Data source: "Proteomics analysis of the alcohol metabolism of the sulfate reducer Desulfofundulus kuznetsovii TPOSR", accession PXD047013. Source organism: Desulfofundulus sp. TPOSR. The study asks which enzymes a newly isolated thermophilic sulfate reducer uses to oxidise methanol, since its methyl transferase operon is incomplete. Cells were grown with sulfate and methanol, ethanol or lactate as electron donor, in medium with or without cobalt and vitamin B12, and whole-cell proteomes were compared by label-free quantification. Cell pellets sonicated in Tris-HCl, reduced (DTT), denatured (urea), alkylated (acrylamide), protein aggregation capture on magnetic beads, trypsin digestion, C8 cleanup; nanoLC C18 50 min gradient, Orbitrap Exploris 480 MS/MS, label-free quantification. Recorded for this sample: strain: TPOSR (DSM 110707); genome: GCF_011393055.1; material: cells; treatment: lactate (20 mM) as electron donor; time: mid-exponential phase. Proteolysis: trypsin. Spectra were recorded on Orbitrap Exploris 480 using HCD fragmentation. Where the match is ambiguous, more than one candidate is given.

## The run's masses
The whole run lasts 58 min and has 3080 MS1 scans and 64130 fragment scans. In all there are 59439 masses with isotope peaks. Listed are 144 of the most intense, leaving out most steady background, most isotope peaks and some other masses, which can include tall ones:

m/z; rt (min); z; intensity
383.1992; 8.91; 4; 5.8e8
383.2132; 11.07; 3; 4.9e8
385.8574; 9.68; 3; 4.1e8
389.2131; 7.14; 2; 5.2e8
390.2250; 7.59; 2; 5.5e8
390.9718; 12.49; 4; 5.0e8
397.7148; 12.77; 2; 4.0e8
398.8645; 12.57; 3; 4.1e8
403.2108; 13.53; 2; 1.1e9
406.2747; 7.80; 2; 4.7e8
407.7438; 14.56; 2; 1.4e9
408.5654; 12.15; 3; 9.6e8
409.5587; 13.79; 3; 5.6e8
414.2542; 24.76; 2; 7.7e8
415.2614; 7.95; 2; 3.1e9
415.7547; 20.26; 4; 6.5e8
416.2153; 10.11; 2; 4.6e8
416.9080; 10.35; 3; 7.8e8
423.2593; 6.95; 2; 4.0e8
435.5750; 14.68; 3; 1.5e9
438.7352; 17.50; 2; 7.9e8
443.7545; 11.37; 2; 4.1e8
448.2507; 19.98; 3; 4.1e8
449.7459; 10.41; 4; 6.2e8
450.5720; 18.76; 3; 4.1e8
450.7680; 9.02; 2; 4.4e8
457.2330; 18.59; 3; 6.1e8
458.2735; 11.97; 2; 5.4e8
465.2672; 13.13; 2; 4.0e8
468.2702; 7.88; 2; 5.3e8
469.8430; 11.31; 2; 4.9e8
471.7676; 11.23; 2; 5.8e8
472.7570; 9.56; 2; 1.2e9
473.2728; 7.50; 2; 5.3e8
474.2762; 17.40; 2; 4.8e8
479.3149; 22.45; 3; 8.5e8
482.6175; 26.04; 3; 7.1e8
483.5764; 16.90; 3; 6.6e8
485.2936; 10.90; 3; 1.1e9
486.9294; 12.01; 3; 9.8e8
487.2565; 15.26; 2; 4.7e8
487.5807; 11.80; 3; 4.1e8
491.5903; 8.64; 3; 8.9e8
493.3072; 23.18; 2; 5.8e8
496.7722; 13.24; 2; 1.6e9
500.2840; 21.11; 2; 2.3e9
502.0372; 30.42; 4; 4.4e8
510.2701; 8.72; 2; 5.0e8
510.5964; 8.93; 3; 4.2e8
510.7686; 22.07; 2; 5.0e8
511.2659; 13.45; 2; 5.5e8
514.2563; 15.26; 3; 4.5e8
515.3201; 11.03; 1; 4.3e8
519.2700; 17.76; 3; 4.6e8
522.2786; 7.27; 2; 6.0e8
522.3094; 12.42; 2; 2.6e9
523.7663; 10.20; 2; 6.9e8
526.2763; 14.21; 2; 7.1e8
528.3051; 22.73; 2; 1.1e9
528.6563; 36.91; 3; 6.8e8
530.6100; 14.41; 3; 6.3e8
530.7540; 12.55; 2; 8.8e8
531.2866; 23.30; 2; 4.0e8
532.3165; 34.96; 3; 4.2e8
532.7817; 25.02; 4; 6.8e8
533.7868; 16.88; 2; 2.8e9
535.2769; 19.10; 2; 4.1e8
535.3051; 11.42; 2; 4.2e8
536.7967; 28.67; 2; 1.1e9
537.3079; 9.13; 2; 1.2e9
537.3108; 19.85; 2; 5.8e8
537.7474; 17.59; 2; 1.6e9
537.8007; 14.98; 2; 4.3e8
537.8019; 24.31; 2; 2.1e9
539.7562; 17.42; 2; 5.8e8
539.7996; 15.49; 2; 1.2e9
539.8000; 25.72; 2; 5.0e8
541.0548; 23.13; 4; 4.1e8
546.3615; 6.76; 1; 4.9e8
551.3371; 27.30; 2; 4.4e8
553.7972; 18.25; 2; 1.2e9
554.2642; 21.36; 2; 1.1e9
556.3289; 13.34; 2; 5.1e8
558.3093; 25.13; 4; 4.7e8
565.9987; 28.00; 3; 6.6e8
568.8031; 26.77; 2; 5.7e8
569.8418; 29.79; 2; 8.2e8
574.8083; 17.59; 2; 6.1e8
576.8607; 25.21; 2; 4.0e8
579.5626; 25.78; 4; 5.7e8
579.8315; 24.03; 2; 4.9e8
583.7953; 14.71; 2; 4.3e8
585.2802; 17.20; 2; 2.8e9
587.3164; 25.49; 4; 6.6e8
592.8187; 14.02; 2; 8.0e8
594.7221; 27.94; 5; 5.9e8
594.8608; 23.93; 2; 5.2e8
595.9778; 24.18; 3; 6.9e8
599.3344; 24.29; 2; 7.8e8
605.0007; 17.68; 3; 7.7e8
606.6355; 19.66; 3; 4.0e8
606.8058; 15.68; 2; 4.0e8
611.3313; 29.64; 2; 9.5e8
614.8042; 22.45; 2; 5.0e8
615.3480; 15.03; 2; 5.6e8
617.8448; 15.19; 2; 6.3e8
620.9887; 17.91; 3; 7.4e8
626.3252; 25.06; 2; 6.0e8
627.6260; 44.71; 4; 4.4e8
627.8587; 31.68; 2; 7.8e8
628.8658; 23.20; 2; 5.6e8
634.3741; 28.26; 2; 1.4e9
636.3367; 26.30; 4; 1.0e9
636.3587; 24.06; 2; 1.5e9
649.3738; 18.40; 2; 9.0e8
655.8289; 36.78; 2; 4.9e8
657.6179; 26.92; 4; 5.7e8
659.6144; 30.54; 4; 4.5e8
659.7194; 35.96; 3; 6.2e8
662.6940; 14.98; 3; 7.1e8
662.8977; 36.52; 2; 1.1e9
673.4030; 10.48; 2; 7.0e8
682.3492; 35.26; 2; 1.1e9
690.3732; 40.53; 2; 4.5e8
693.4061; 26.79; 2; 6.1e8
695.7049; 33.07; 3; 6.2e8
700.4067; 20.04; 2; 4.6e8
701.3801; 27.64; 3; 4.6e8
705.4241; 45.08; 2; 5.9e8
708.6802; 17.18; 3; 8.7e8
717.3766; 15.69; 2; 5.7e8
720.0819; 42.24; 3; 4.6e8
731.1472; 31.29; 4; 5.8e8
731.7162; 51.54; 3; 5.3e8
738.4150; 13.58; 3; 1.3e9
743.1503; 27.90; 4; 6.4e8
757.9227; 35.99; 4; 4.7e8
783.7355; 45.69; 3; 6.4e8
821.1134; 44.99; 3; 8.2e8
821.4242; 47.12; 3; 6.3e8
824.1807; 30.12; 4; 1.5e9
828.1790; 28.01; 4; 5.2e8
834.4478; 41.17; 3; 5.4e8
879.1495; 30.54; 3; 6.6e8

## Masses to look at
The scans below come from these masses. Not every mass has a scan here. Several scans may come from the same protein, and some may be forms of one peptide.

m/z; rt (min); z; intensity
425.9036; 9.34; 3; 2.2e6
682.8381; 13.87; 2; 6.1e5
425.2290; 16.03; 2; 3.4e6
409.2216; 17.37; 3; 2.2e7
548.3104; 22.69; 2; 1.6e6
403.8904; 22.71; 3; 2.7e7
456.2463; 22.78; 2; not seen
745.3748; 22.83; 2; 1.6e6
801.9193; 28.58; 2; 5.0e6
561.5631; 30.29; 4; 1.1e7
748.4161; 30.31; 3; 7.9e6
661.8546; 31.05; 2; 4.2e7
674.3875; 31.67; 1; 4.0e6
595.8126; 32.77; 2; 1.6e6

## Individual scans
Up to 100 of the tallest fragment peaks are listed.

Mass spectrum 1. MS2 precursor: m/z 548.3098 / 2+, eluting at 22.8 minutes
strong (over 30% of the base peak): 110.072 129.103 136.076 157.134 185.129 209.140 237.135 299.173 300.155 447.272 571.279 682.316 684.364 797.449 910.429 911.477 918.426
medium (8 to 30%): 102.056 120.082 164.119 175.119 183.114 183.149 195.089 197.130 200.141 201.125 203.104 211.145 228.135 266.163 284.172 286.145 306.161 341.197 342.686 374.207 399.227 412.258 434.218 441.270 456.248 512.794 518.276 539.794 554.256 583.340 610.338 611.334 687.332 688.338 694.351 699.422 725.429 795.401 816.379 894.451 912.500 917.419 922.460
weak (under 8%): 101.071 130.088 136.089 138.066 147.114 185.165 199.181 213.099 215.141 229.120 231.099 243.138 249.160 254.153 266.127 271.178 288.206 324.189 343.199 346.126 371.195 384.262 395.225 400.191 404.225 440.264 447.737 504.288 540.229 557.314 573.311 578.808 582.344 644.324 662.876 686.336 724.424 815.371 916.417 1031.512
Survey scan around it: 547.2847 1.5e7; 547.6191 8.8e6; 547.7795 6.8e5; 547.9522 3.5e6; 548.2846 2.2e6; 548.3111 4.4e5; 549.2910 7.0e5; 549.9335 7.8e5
Rank 1: ALNLIHQMR (99%)
From: Flagellar biosynthesis protein FlhF (SAMN02745219_01568, A0A1M6FVQ5, Desulfofundulus thermosubterraneus)
Peak assignments: 175.119 [y1], 306.161 [y2], 434.218 [y3], 571.279 [y4], 286.145 [y4(2+)], 684.364 [y5], 342.686 [y5(2+)], 797.449 [y6], 399.227 [y6(2+)], 456.248 [y7(2+)], 512.794 [y8(2+)], 185.129 [b2], 299.173 [b3], 412.258 [b4], 554.256 [y4-17], 447.737 [y7-17(2+)], 157.134 [a2], 271.178 [a3], 384.262 [a4], 539.794 [prec-17(2+)], 200.141 [int. LN-28], 228.135 [int. LN], 266.127 [int. HQ], 101.071 [imm. Q], 110.072 [imm. H]

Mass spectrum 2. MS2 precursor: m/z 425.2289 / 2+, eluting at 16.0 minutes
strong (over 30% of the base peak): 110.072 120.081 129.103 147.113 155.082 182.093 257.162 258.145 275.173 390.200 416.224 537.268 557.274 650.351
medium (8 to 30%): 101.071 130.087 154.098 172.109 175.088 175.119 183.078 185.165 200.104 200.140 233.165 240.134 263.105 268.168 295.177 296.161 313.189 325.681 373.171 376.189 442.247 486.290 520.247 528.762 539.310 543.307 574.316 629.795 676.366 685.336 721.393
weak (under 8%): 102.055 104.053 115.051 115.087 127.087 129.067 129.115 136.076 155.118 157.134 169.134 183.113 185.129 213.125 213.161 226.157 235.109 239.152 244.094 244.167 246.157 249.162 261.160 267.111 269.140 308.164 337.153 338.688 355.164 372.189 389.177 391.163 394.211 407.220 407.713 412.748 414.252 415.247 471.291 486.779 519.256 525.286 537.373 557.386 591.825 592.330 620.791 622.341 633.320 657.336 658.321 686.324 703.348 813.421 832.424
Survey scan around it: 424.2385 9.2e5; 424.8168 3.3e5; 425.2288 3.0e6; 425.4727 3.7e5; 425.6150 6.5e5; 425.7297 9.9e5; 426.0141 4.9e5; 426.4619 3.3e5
Rank 1: QALFDQK (99%)
From: Flagellar biosynthesis protein FlhF (SAMN02745219_01568, A0A1M6FVQ5, Desulfofundulus thermosubterraneus)
Peak assignments: 147.113 [y1], 275.173 [y2], 390.200 [y3], 537.268 [y4], 269.140 [y4(2+)], 650.351 [y5], 325.681 [y5(2+)], 721.393 [y6], 200.104 [b2], 313.189 [b3], 703.348 [b6], 129.103 [y1-18], 130.087 [y1-17], 257.162 [y2-18], 258.145 [y2-17], 372.189 [y3-18], 373.171 [y3-17], 519.256 [y4-18], 520.247 [y4-17], 633.320 [y5-17], 182.093 [b2-18], 183.078 [b2-17], 295.177 [b3-18], 296.161 [b3-17], 442.247 [b4-18], 557.274 [b5-18], 685.336 [b6-18], 686.324 [b6-17], 101.071 [a1], 172.109 [a2], 416.224 [prec-18(2+)], 157.134 [int. AL-28], 185.129 [int. AL], 233.165 [int. LF-28], 235.109 [int. FD-28], 244.094 [int. DQ], 261.160 [int. LF], 263.105 [int. FD], 376.189 [int. LFD], 391.163 [int. FDQ], 120.081 [imm. F]

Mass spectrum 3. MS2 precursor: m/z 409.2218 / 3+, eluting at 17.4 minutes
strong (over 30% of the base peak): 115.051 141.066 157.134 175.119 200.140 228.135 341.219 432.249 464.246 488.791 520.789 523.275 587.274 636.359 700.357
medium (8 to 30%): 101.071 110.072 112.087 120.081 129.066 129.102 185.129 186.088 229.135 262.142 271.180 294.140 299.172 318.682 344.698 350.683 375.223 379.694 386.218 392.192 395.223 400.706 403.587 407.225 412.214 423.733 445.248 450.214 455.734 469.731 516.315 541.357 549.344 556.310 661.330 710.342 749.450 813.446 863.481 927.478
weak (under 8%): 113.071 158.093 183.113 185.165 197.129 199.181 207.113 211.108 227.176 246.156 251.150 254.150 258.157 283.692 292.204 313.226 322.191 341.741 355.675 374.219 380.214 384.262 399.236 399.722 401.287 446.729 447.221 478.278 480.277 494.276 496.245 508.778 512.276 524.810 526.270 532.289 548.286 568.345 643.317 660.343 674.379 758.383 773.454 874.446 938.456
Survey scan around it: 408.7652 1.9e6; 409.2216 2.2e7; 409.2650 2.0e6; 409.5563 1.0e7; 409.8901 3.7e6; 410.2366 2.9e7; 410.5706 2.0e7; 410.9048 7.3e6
Compared with scan 1, this peptide measures about 130.04 Da heavier. Shared peaks include scan 1's y1. Shifted by that mass, divided by the ion's charge: scan 1's y6 to 927.478 (y7 here), y6(2+) to 464.246 (y7(2+) here).
Rank 1: GGALNLIHQM(+15.99)R (99%)
From: Flagellar biosynthesis protein FlhF (SAMN02745219_01568, A0A1M6FVQ5, Desulfofundulus thermosubterraneus)
Peak assignments: 175.119 [y1], 450.214 [y3], 587.274 [y4], 294.140 [y4(2+)], 700.357 [y5], 350.683 [y5(2+)], 813.446 [y6], 407.225 [y6(2+)], 927.478 [y7], 464.246 [y7(2+)], 520.789 [y8(2+)], 556.310 [y9(2+)], 115.051 [b2], 186.088 [b3], 299.172 [b4], 526.270 [b10(2+)], 258.157 [y2-64], 386.218 [y3-64], 523.275 [y4-64], 262.142 [y4-64(2+)], 636.359 [y5-64], 318.682 [y5-64(2+)], 375.223 [y6-64(2+)], 432.249 [y7-64(2+)], 455.734 [y7-17(2+)], 488.791 [y8-64(2+)], 512.276 [y8-17(2+)], 380.214 [b8-17(2+)], 158.093 [a3], 129.066 [int. GA], 157.134 [int. AL-28], 185.129 [int. AL], 199.181 [int. LI-28], 200.140 [int. LN-28], 227.176 [int. LI], 228.135 [int. LN], 251.150 [int. IH], 341.219 [int. LNL], 478.278 [int. NLIH], 101.071 [imm. Q], 110.072 [imm. H], 112.087 [imm. R-17]

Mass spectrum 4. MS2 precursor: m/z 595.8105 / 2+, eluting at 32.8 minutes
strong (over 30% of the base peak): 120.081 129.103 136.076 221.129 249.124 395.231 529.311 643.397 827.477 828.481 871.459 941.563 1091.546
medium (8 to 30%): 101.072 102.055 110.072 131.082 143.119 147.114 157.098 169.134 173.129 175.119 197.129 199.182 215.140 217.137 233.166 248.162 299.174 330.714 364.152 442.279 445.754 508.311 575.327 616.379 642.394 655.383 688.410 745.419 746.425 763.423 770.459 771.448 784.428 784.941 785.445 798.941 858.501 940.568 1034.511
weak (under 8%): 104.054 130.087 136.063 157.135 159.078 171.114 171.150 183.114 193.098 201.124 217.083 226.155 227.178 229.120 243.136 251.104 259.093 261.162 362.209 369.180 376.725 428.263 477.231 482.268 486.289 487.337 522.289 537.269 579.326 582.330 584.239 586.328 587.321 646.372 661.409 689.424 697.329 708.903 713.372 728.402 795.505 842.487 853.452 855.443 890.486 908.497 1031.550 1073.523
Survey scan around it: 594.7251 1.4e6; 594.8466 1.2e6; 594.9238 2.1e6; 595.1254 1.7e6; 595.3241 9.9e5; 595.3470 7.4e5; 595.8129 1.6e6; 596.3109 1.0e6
Rank 1: VGYSEFIFTK (99%)
From: Flagellar biosynthesis protein FlhF (SAMN02745219_01568, A0A1M6FVQ5, Desulfofundulus thermosubterraneus)
Peak assignments: 147.114 [y1], 248.162 [y2], 395.231 [y3], 508.311 [y4], 655.383 [y5], 784.428 [y6], 871.459 [y7], 1034.511 [y8], 1091.546 [y9], 157.098 [b2], 130.087 [y1-17], 853.452 [y7-18], 1073.523 [y9-18], 537.269 [y9-18(2+)], 129.103 [a2], 364.152 [int. SEF], 102.055 [imm. E], 120.081 [imm. F], 136.076 [imm. Y]
Another precursor seems to contribute: TFLGQISPLGR/2 at m/z 594.85, with 175.119 [y1], 249.124 [b2], 362.209 [b3], 442.279 [y4], 529.311 [y5], 642.394 [y6], 770.459 [y7], 827.477 [y8], 940.568 [y9]

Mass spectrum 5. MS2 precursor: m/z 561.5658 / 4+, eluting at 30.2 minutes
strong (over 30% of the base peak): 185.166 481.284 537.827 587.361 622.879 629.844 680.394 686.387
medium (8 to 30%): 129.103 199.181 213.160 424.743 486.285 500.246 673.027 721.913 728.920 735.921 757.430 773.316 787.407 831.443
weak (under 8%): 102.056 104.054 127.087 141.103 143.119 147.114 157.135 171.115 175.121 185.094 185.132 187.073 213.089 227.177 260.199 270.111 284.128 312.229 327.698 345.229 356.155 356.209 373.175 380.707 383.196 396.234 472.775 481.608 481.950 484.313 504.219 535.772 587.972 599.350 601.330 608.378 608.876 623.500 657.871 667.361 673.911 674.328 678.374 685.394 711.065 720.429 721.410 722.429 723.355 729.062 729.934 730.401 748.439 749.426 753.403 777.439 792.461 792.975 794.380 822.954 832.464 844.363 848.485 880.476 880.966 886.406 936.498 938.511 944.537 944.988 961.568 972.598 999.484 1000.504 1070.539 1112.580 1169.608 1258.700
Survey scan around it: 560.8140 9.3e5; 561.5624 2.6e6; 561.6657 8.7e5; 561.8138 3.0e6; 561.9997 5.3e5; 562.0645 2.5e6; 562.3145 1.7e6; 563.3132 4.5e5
Rank 1: LIKEDMGPDAVIIGSYRLPR (99%)
From: Flagellar biosynthesis protein FlhF (SAMN02745219_01568, A0A1M6FVQ5, Desulfofundulus thermosubterraneus)
Peak assignments: 175.121 [y1], 396.234 [y6(2+)], 848.485 [y7], 424.743 [y7(2+)], 961.568 [y8], 481.284 [y8(2+)], 537.827 [y9(2+)], 587.361 [y10(2+)], 622.879 [y11(2+)], 680.394 [y12(2+)], 728.920 [y13(2+)], 486.285 [y13(3+)], 757.430 [y14(2+)], 822.954 [y15(2+)], 880.476 [y16(2+)], 944.988 [y17(2+)], 673.027 [y18(3+)], 227.177 [b2], 484.313 [b4], 599.350 [b5], 787.407 [b7], 999.484 [b9], 500.246 [b9(2+)], 1070.539 [b10], 535.772 [b10(2+)], 1169.608 [b11], 831.443 [y7-17], 944.537 [y8-17], 472.775 [y8-17(2+)], 748.439 [y14-18(2+)], 1000.504 [y18-17(2+)], 199.181 [a2], 143.119 [int. AV-28], 171.115 [int. AV], 185.094 [int. PD-28], 185.166 [int. VI-28], 187.073 [int. DA], 213.089 [int. PD], 213.160 [int. VI], 270.111 [int. GPD], 284.128 [int. PDA], 373.175 [int. KED], 383.196 [int. PDAV], 504.219 [int. KEDM], 102.056 [imm. E], 104.054 [imm. M]

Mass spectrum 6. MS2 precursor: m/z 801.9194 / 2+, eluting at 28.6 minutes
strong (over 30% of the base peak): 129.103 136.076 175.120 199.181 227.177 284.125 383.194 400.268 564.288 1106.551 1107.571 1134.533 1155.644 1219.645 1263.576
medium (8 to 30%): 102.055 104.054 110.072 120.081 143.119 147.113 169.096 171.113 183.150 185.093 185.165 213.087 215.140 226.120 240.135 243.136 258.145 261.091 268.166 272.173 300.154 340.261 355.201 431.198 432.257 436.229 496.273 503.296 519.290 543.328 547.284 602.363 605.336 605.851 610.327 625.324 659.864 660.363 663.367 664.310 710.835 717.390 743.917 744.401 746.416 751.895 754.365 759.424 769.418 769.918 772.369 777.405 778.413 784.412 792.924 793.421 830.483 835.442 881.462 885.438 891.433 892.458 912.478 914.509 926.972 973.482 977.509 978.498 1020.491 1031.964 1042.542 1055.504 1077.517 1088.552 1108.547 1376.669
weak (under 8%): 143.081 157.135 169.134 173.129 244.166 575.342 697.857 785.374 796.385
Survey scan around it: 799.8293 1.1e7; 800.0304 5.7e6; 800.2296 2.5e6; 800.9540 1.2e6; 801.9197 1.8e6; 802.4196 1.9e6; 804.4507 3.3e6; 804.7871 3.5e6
Rank 1: LLLEGGENNVGAGFRG (99%)
From: Flagellar biosynthesis protein FlhF (SAMN02745219_01568, A0A1M6FVQ5, Desulfofundulus thermosubterraneus)
Peak assignments: 436.229 [y4], 564.288 [y6], 663.367 [y7], 777.405 [y8], 891.433 [y9], 1020.491 [y10], 1077.517 [y11], 1134.533 [y12], 1263.576 [y13], 1376.669 [y14], 227.177 [b2], 340.261 [b3], 199.181 [a2], 792.924 [prec-18(2+)], 300.154 [int. LEG], 102.055 [imm. E], 120.081 [imm. F], 793.421 [prec-18(2+)+i]

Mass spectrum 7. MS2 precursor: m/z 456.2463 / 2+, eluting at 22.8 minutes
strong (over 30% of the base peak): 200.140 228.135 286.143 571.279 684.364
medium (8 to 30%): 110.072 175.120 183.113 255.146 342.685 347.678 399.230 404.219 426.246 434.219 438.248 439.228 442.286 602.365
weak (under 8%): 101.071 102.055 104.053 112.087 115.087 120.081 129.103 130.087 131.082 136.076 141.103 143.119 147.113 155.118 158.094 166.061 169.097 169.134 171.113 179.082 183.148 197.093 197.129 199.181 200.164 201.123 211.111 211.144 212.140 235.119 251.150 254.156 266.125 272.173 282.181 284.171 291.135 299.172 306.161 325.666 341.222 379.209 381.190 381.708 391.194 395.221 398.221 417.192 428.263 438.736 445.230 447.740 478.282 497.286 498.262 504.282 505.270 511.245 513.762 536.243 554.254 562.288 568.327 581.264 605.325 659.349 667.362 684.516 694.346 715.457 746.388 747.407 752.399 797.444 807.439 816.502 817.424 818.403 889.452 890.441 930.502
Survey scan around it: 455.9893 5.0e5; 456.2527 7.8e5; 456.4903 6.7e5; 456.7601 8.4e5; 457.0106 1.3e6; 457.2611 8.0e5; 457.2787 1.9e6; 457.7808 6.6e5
Against scan 1, the neutral mass is about 184.13 Da lighter. Recurring here: that scan's y2, y3, y4, y4(2+), y5, y5(2+), y6 and y6(2+). Shifted by that mass: that scan's b4 to 228.135 (b2 here).
Rank 1: NLIHQMR (90%)
From: Flagellar biosynthesis protein FlhF (SAMN02745219_01568, A0A1M6FVQ5, Desulfofundulus thermosubterraneus)
Peak assignments: 175.120 [y1], 306.161 [y2], 434.219 [y3], 571.279 [y4], 286.143 [y4(2+)], 684.364 [y5], 342.685 [y5(2+)], 797.444 [y6], 399.230 [y6(2+)], 228.135 [b2], 341.222 [b3], 478.282 [b4], 158.094 [y1-17], 417.192 [y3-17], 554.254 [y4-17], 211.111 [b2-17], 200.140 [a2], 447.740 [prec-17(2+)], 251.150 [int. IH], 266.125 [int. HQ], 379.209 [int. IHQ], 101.071 [imm. Q], 104.053 [imm. M], 110.072 [imm. H], 112.087 [imm. R-17]

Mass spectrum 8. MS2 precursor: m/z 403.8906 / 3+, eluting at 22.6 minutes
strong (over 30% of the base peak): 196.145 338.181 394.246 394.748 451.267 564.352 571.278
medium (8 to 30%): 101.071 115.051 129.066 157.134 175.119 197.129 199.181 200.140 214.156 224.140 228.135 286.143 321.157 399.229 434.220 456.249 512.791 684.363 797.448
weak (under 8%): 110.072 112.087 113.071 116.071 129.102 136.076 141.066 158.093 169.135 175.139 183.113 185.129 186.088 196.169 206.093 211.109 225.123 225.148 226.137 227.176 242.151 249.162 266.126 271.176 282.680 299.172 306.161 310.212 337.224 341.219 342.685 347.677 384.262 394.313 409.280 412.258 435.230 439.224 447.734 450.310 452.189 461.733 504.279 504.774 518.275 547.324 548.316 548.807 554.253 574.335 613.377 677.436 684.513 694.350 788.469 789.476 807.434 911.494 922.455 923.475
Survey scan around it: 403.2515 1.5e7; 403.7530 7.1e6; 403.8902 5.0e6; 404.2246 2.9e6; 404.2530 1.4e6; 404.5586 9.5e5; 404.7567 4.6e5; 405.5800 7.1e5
Compared with scan 3, the neutral mass is about 15.99 Da lighter. Shared peaks include scan 3's b2, b3, b4 and y1. Shifted by that mass, divided by the ion's charge: that scan's b10(2+) to 518.275, y3 to 434.220, y4 to 571.278, y4(2+) to 286.143, y5 to 684.363.
Rank 1: GGALNLIHQMR (99%)
From: Flagellar biosynthesis protein FlhF (SAMN02745219_01568, A0A1M6FVQ5, Desulfofundulus thermosubterraneus)
Peak assignments: 175.119 [y1], 306.161 [y2], 434.220 [y3], 571.278 [y4], 286.143 [y4(2+)], 684.363 [y5], 342.685 [y5(2+)], 797.448 [y6], 399.229 [y6(2+)], 911.494 [y7], 456.249 [y7(2+)], 512.791 [y8(2+)], 115.051 [b2], 186.088 [b3], 299.172 [b4], 518.275 [b10(2+)], 554.253 [y4-17], 447.734 [y7-17(2+)], 504.279 [y8-17(2+)], 158.093 [a3], 271.176 [a4], 242.151 [int. GAL], 341.219 [int. LNL], 412.258 [int. ALNL], 101.071 [imm. Q], 110.072 [imm. H], 112.087 [imm. R-17]

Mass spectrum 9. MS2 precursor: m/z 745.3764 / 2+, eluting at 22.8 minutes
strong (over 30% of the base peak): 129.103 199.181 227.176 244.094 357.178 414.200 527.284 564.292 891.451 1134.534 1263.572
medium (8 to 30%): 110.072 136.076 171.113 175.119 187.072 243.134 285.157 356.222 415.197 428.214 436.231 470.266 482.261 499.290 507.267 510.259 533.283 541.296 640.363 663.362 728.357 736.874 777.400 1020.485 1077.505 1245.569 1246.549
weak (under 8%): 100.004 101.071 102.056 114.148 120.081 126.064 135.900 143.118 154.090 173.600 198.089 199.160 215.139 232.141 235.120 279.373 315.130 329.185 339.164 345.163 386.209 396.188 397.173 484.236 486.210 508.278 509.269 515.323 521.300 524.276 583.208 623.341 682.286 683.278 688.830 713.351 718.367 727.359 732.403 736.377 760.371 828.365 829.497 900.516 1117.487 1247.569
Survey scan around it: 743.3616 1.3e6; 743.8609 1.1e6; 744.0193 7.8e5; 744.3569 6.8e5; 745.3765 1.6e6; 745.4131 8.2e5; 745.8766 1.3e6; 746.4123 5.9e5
Compared with scan 6, this peptide measures about 113.09 Da lighter. The peaks in common include scan 6's y6, y7, y8, y9, y10, y11, y12 and y13.
Rank 1: LLEGGENNVGAGFRG (99%)
From: Flagellar biosynthesis protein FlhF (SAMN02745219_01568, A0A1M6FVQ5, Desulfofundulus thermosubterraneus)
Peak assignments: 232.141 [y2], 436.231 [y4], 507.267 [y5], 564.292 [y6], 663.362 [y7], 777.400 [y8], 891.451 [y9], 1020.485 [y10], 1077.505 [y11], 1134.534 [y12], 1263.572 [y13], 688.830 [y14(2+)], 227.176 [b2], 356.222 [b3], 470.266 [b5], 713.351 [b7], 760.371 [y8-17], 1117.487 [y12-17], 1245.569 [y13-18], 1246.549 [y13-17], 199.181 [a2], 736.377 [prec-18(2+)], 736.874 [prec-17(2+)], 187.072 [int. EG], 215.139 [int. LE-28], 243.134 [int. LE], 244.094 [int. EN], 285.157 [int. VGAG], 357.178 [int. LEGG], 102.056 [imm. E], 120.081 [imm. F]

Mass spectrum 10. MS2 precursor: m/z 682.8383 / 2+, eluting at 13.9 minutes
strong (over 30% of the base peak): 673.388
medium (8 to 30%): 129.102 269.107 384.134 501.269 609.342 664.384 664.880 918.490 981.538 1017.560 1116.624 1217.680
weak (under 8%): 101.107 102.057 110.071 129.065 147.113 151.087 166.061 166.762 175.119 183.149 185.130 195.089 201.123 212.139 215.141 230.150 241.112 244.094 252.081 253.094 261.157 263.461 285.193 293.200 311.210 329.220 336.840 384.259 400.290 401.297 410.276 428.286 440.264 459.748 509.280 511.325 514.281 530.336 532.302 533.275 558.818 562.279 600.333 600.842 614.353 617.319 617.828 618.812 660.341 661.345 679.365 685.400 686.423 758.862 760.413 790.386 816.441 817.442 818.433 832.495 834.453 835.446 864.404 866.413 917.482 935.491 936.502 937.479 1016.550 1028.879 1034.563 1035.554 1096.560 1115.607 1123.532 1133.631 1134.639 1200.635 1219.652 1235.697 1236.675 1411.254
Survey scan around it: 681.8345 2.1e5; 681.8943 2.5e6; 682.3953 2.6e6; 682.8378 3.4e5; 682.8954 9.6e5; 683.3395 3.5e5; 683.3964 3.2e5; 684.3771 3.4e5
Rank 1: MHDPAQALPAGEK (90%)
From: Flagellar biosynthesis protein FlhF (SAMN02745219_01568, A0A1M6FVQ5, Desulfofundulus thermosubterraneus)
Peak assignments: 147.113 [y1], 501.269 [y5], 614.353 [y6], 981.538 [y10], 1096.560 [y11], 617.319 [y12(2+)], 269.107 [b2], 384.134 [b3], 864.404 [b8], 129.102 [y1-18], 241.112 [a2], 101.107 [imm. K], 110.071 [imm. H]

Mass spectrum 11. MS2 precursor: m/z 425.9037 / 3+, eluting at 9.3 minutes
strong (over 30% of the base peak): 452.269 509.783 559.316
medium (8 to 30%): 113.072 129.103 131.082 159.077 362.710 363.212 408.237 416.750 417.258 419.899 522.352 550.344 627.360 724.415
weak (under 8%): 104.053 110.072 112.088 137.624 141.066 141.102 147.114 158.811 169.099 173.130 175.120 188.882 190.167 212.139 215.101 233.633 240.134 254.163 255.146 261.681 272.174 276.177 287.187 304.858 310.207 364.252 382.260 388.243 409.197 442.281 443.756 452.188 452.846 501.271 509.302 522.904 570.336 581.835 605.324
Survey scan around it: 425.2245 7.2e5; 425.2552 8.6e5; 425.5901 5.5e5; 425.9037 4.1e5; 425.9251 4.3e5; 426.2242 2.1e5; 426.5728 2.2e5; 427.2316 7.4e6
Rank 1: GTVDAPIGRHPR (99%)
From: Pseudouridine synthase (GFC01_11875, A0A6N7IS35, Desulfofundulus thermobenzoicus)
Peak assignments: 175.120 [y1], 272.174 [y2], 416.750 [y7(2+)], 452.269 [y8(2+)], 509.783 [y9(2+)], 559.316 [y10(2+)], 159.077 [b2], 254.163 [y2-18], 255.146 [y2-17], 605.324 [y5-17], 408.237 [y7-17(2+)], 443.756 [y8-17(2+)], 501.271 [y9-17(2+)], 141.066 [b2-18], 240.134 [b3-18], 131.082 [a2], 419.899 [prec-18(3+)], 141.102 [int. AP-28], 169.099 [int. AP], 215.101 [int. VD], 110.072 [imm. H], 112.088 [imm. R-17]

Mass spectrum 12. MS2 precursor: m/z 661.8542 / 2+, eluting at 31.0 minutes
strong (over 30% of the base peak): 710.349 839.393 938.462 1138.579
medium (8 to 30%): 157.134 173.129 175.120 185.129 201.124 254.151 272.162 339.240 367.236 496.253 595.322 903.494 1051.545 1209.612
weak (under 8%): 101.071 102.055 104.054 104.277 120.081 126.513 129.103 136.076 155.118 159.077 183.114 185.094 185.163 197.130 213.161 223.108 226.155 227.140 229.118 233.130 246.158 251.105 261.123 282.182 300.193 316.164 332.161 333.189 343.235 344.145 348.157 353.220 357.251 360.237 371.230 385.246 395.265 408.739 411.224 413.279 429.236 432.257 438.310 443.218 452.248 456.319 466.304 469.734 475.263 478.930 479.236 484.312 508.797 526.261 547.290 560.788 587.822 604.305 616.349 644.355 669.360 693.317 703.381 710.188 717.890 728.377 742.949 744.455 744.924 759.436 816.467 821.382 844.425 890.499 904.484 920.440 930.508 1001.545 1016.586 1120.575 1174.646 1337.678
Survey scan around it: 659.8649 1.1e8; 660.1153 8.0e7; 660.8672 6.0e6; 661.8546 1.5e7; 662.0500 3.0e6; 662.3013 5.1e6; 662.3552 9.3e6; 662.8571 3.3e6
Rank 1: LASLVEDVYSAR (99%)
From: Flagellar biosynthesis protein FlhF (SAMN02745219_01568, A0A1M6FVQ5, Desulfofundulus thermosubterraneus)
Peak assignments: 175.120 [y1], 246.158 [y2], 333.189 [y3], 496.253 [y4], 595.322 [y5], 710.349 [y6], 839.393 [y7], 938.462 [y8], 469.734 [y8(2+)], 1051.545 [y9], 1138.579 [y10], 1209.612 [y11], 185.129 [b2], 272.162 [b3], 385.246 [b4], 484.312 [b5], 316.164 [y3-17], 693.317 [y6-17], 821.382 [y7-18], 1120.575 [y10-18], 560.788 [y10-18(2+)], 254.151 [b3-18], 367.236 [b4-18], 466.304 [b5-18], 157.134 [a2], 357.251 [a4], 456.319 [a5], 159.077 [int. AS], 173.129 [int. SL-28], 183.114 [int. SL-18], 201.124 [int. SL], 213.161 [int. LV], 223.108 [int. YS-28], 229.118 [int. VE], 251.105 [int. YS], 282.182 [int. SLV-18], 300.193 [int. SLV], 344.145 [int. VED], 371.230 [int. ASLV], 429.236 [int. SLVE], 443.218 [int. VEDV], 102.055 [imm. E], 136.076 [imm. Y]

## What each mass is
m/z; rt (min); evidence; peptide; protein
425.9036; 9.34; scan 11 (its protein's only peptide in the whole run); GTVDAPIGRHPR; Pseudouridine synthase (A0A6N7IS35) (rests on one peptide)
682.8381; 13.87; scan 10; MHDPAQALPAGEK; Flagellar biosynthesis protein FlhF (A0A1M6FVQ5)
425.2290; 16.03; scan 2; QALFDQK; Flagellar biosynthesis protein FlhF (A0A1M6FVQ5)
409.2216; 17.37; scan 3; GGALNLIHQM(+15.99)R; Flagellar biosynthesis protein FlhF (A0A1M6FVQ5)
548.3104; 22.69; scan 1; ALNLIHQMR; Flagellar biosynthesis protein FlhF (A0A1M6FVQ5)
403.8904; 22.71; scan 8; GGALNLIHQMR; Flagellar biosynthesis protein FlhF (A0A1M6FVQ5)
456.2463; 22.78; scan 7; NLIHQMR; Flagellar biosynthesis protein FlhF (A0A1M6FVQ5)
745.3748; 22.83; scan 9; LLEGGENNVGAGFRG; Flagellar biosynthesis protein FlhF (A0A1M6FVQ5)
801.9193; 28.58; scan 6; LLLEGGENNVGAGFRG; Flagellar biosynthesis protein FlhF (A0A1M6FVQ5)
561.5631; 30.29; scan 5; LIKEDMGPDAVIIGSYRLPR; Flagellar biosynthesis protein FlhF (A0A1M6FVQ5)
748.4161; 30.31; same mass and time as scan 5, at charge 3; LIKEDMGPDAVIIGSYRLPR; Flagellar biosynthesis protein FlhF (A0A1M6FVQ5)
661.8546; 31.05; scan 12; LASLVEDVYSAR; Flagellar biosynthesis protein FlhF (A0A1M6FVQ5)
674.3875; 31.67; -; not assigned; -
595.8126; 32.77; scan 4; VGYSEFIFTK; Flagellar biosynthesis protein FlhF (A0A1M6FVQ5)

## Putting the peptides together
- Scans 1, 2, 3, 4, 5, 6, 7, 8, 9, 10 and 12: 10 peptides of Flagellar biosynthesis protein FlhF (SAMN02745219_01568, A0A1M6FVQ5, Desulfofundulus thermosubterraneus). These scans cover residues 17-36, 115-127, 209-220, 248-254, 359-368, 376-386 and 413-428 of its 428 residues.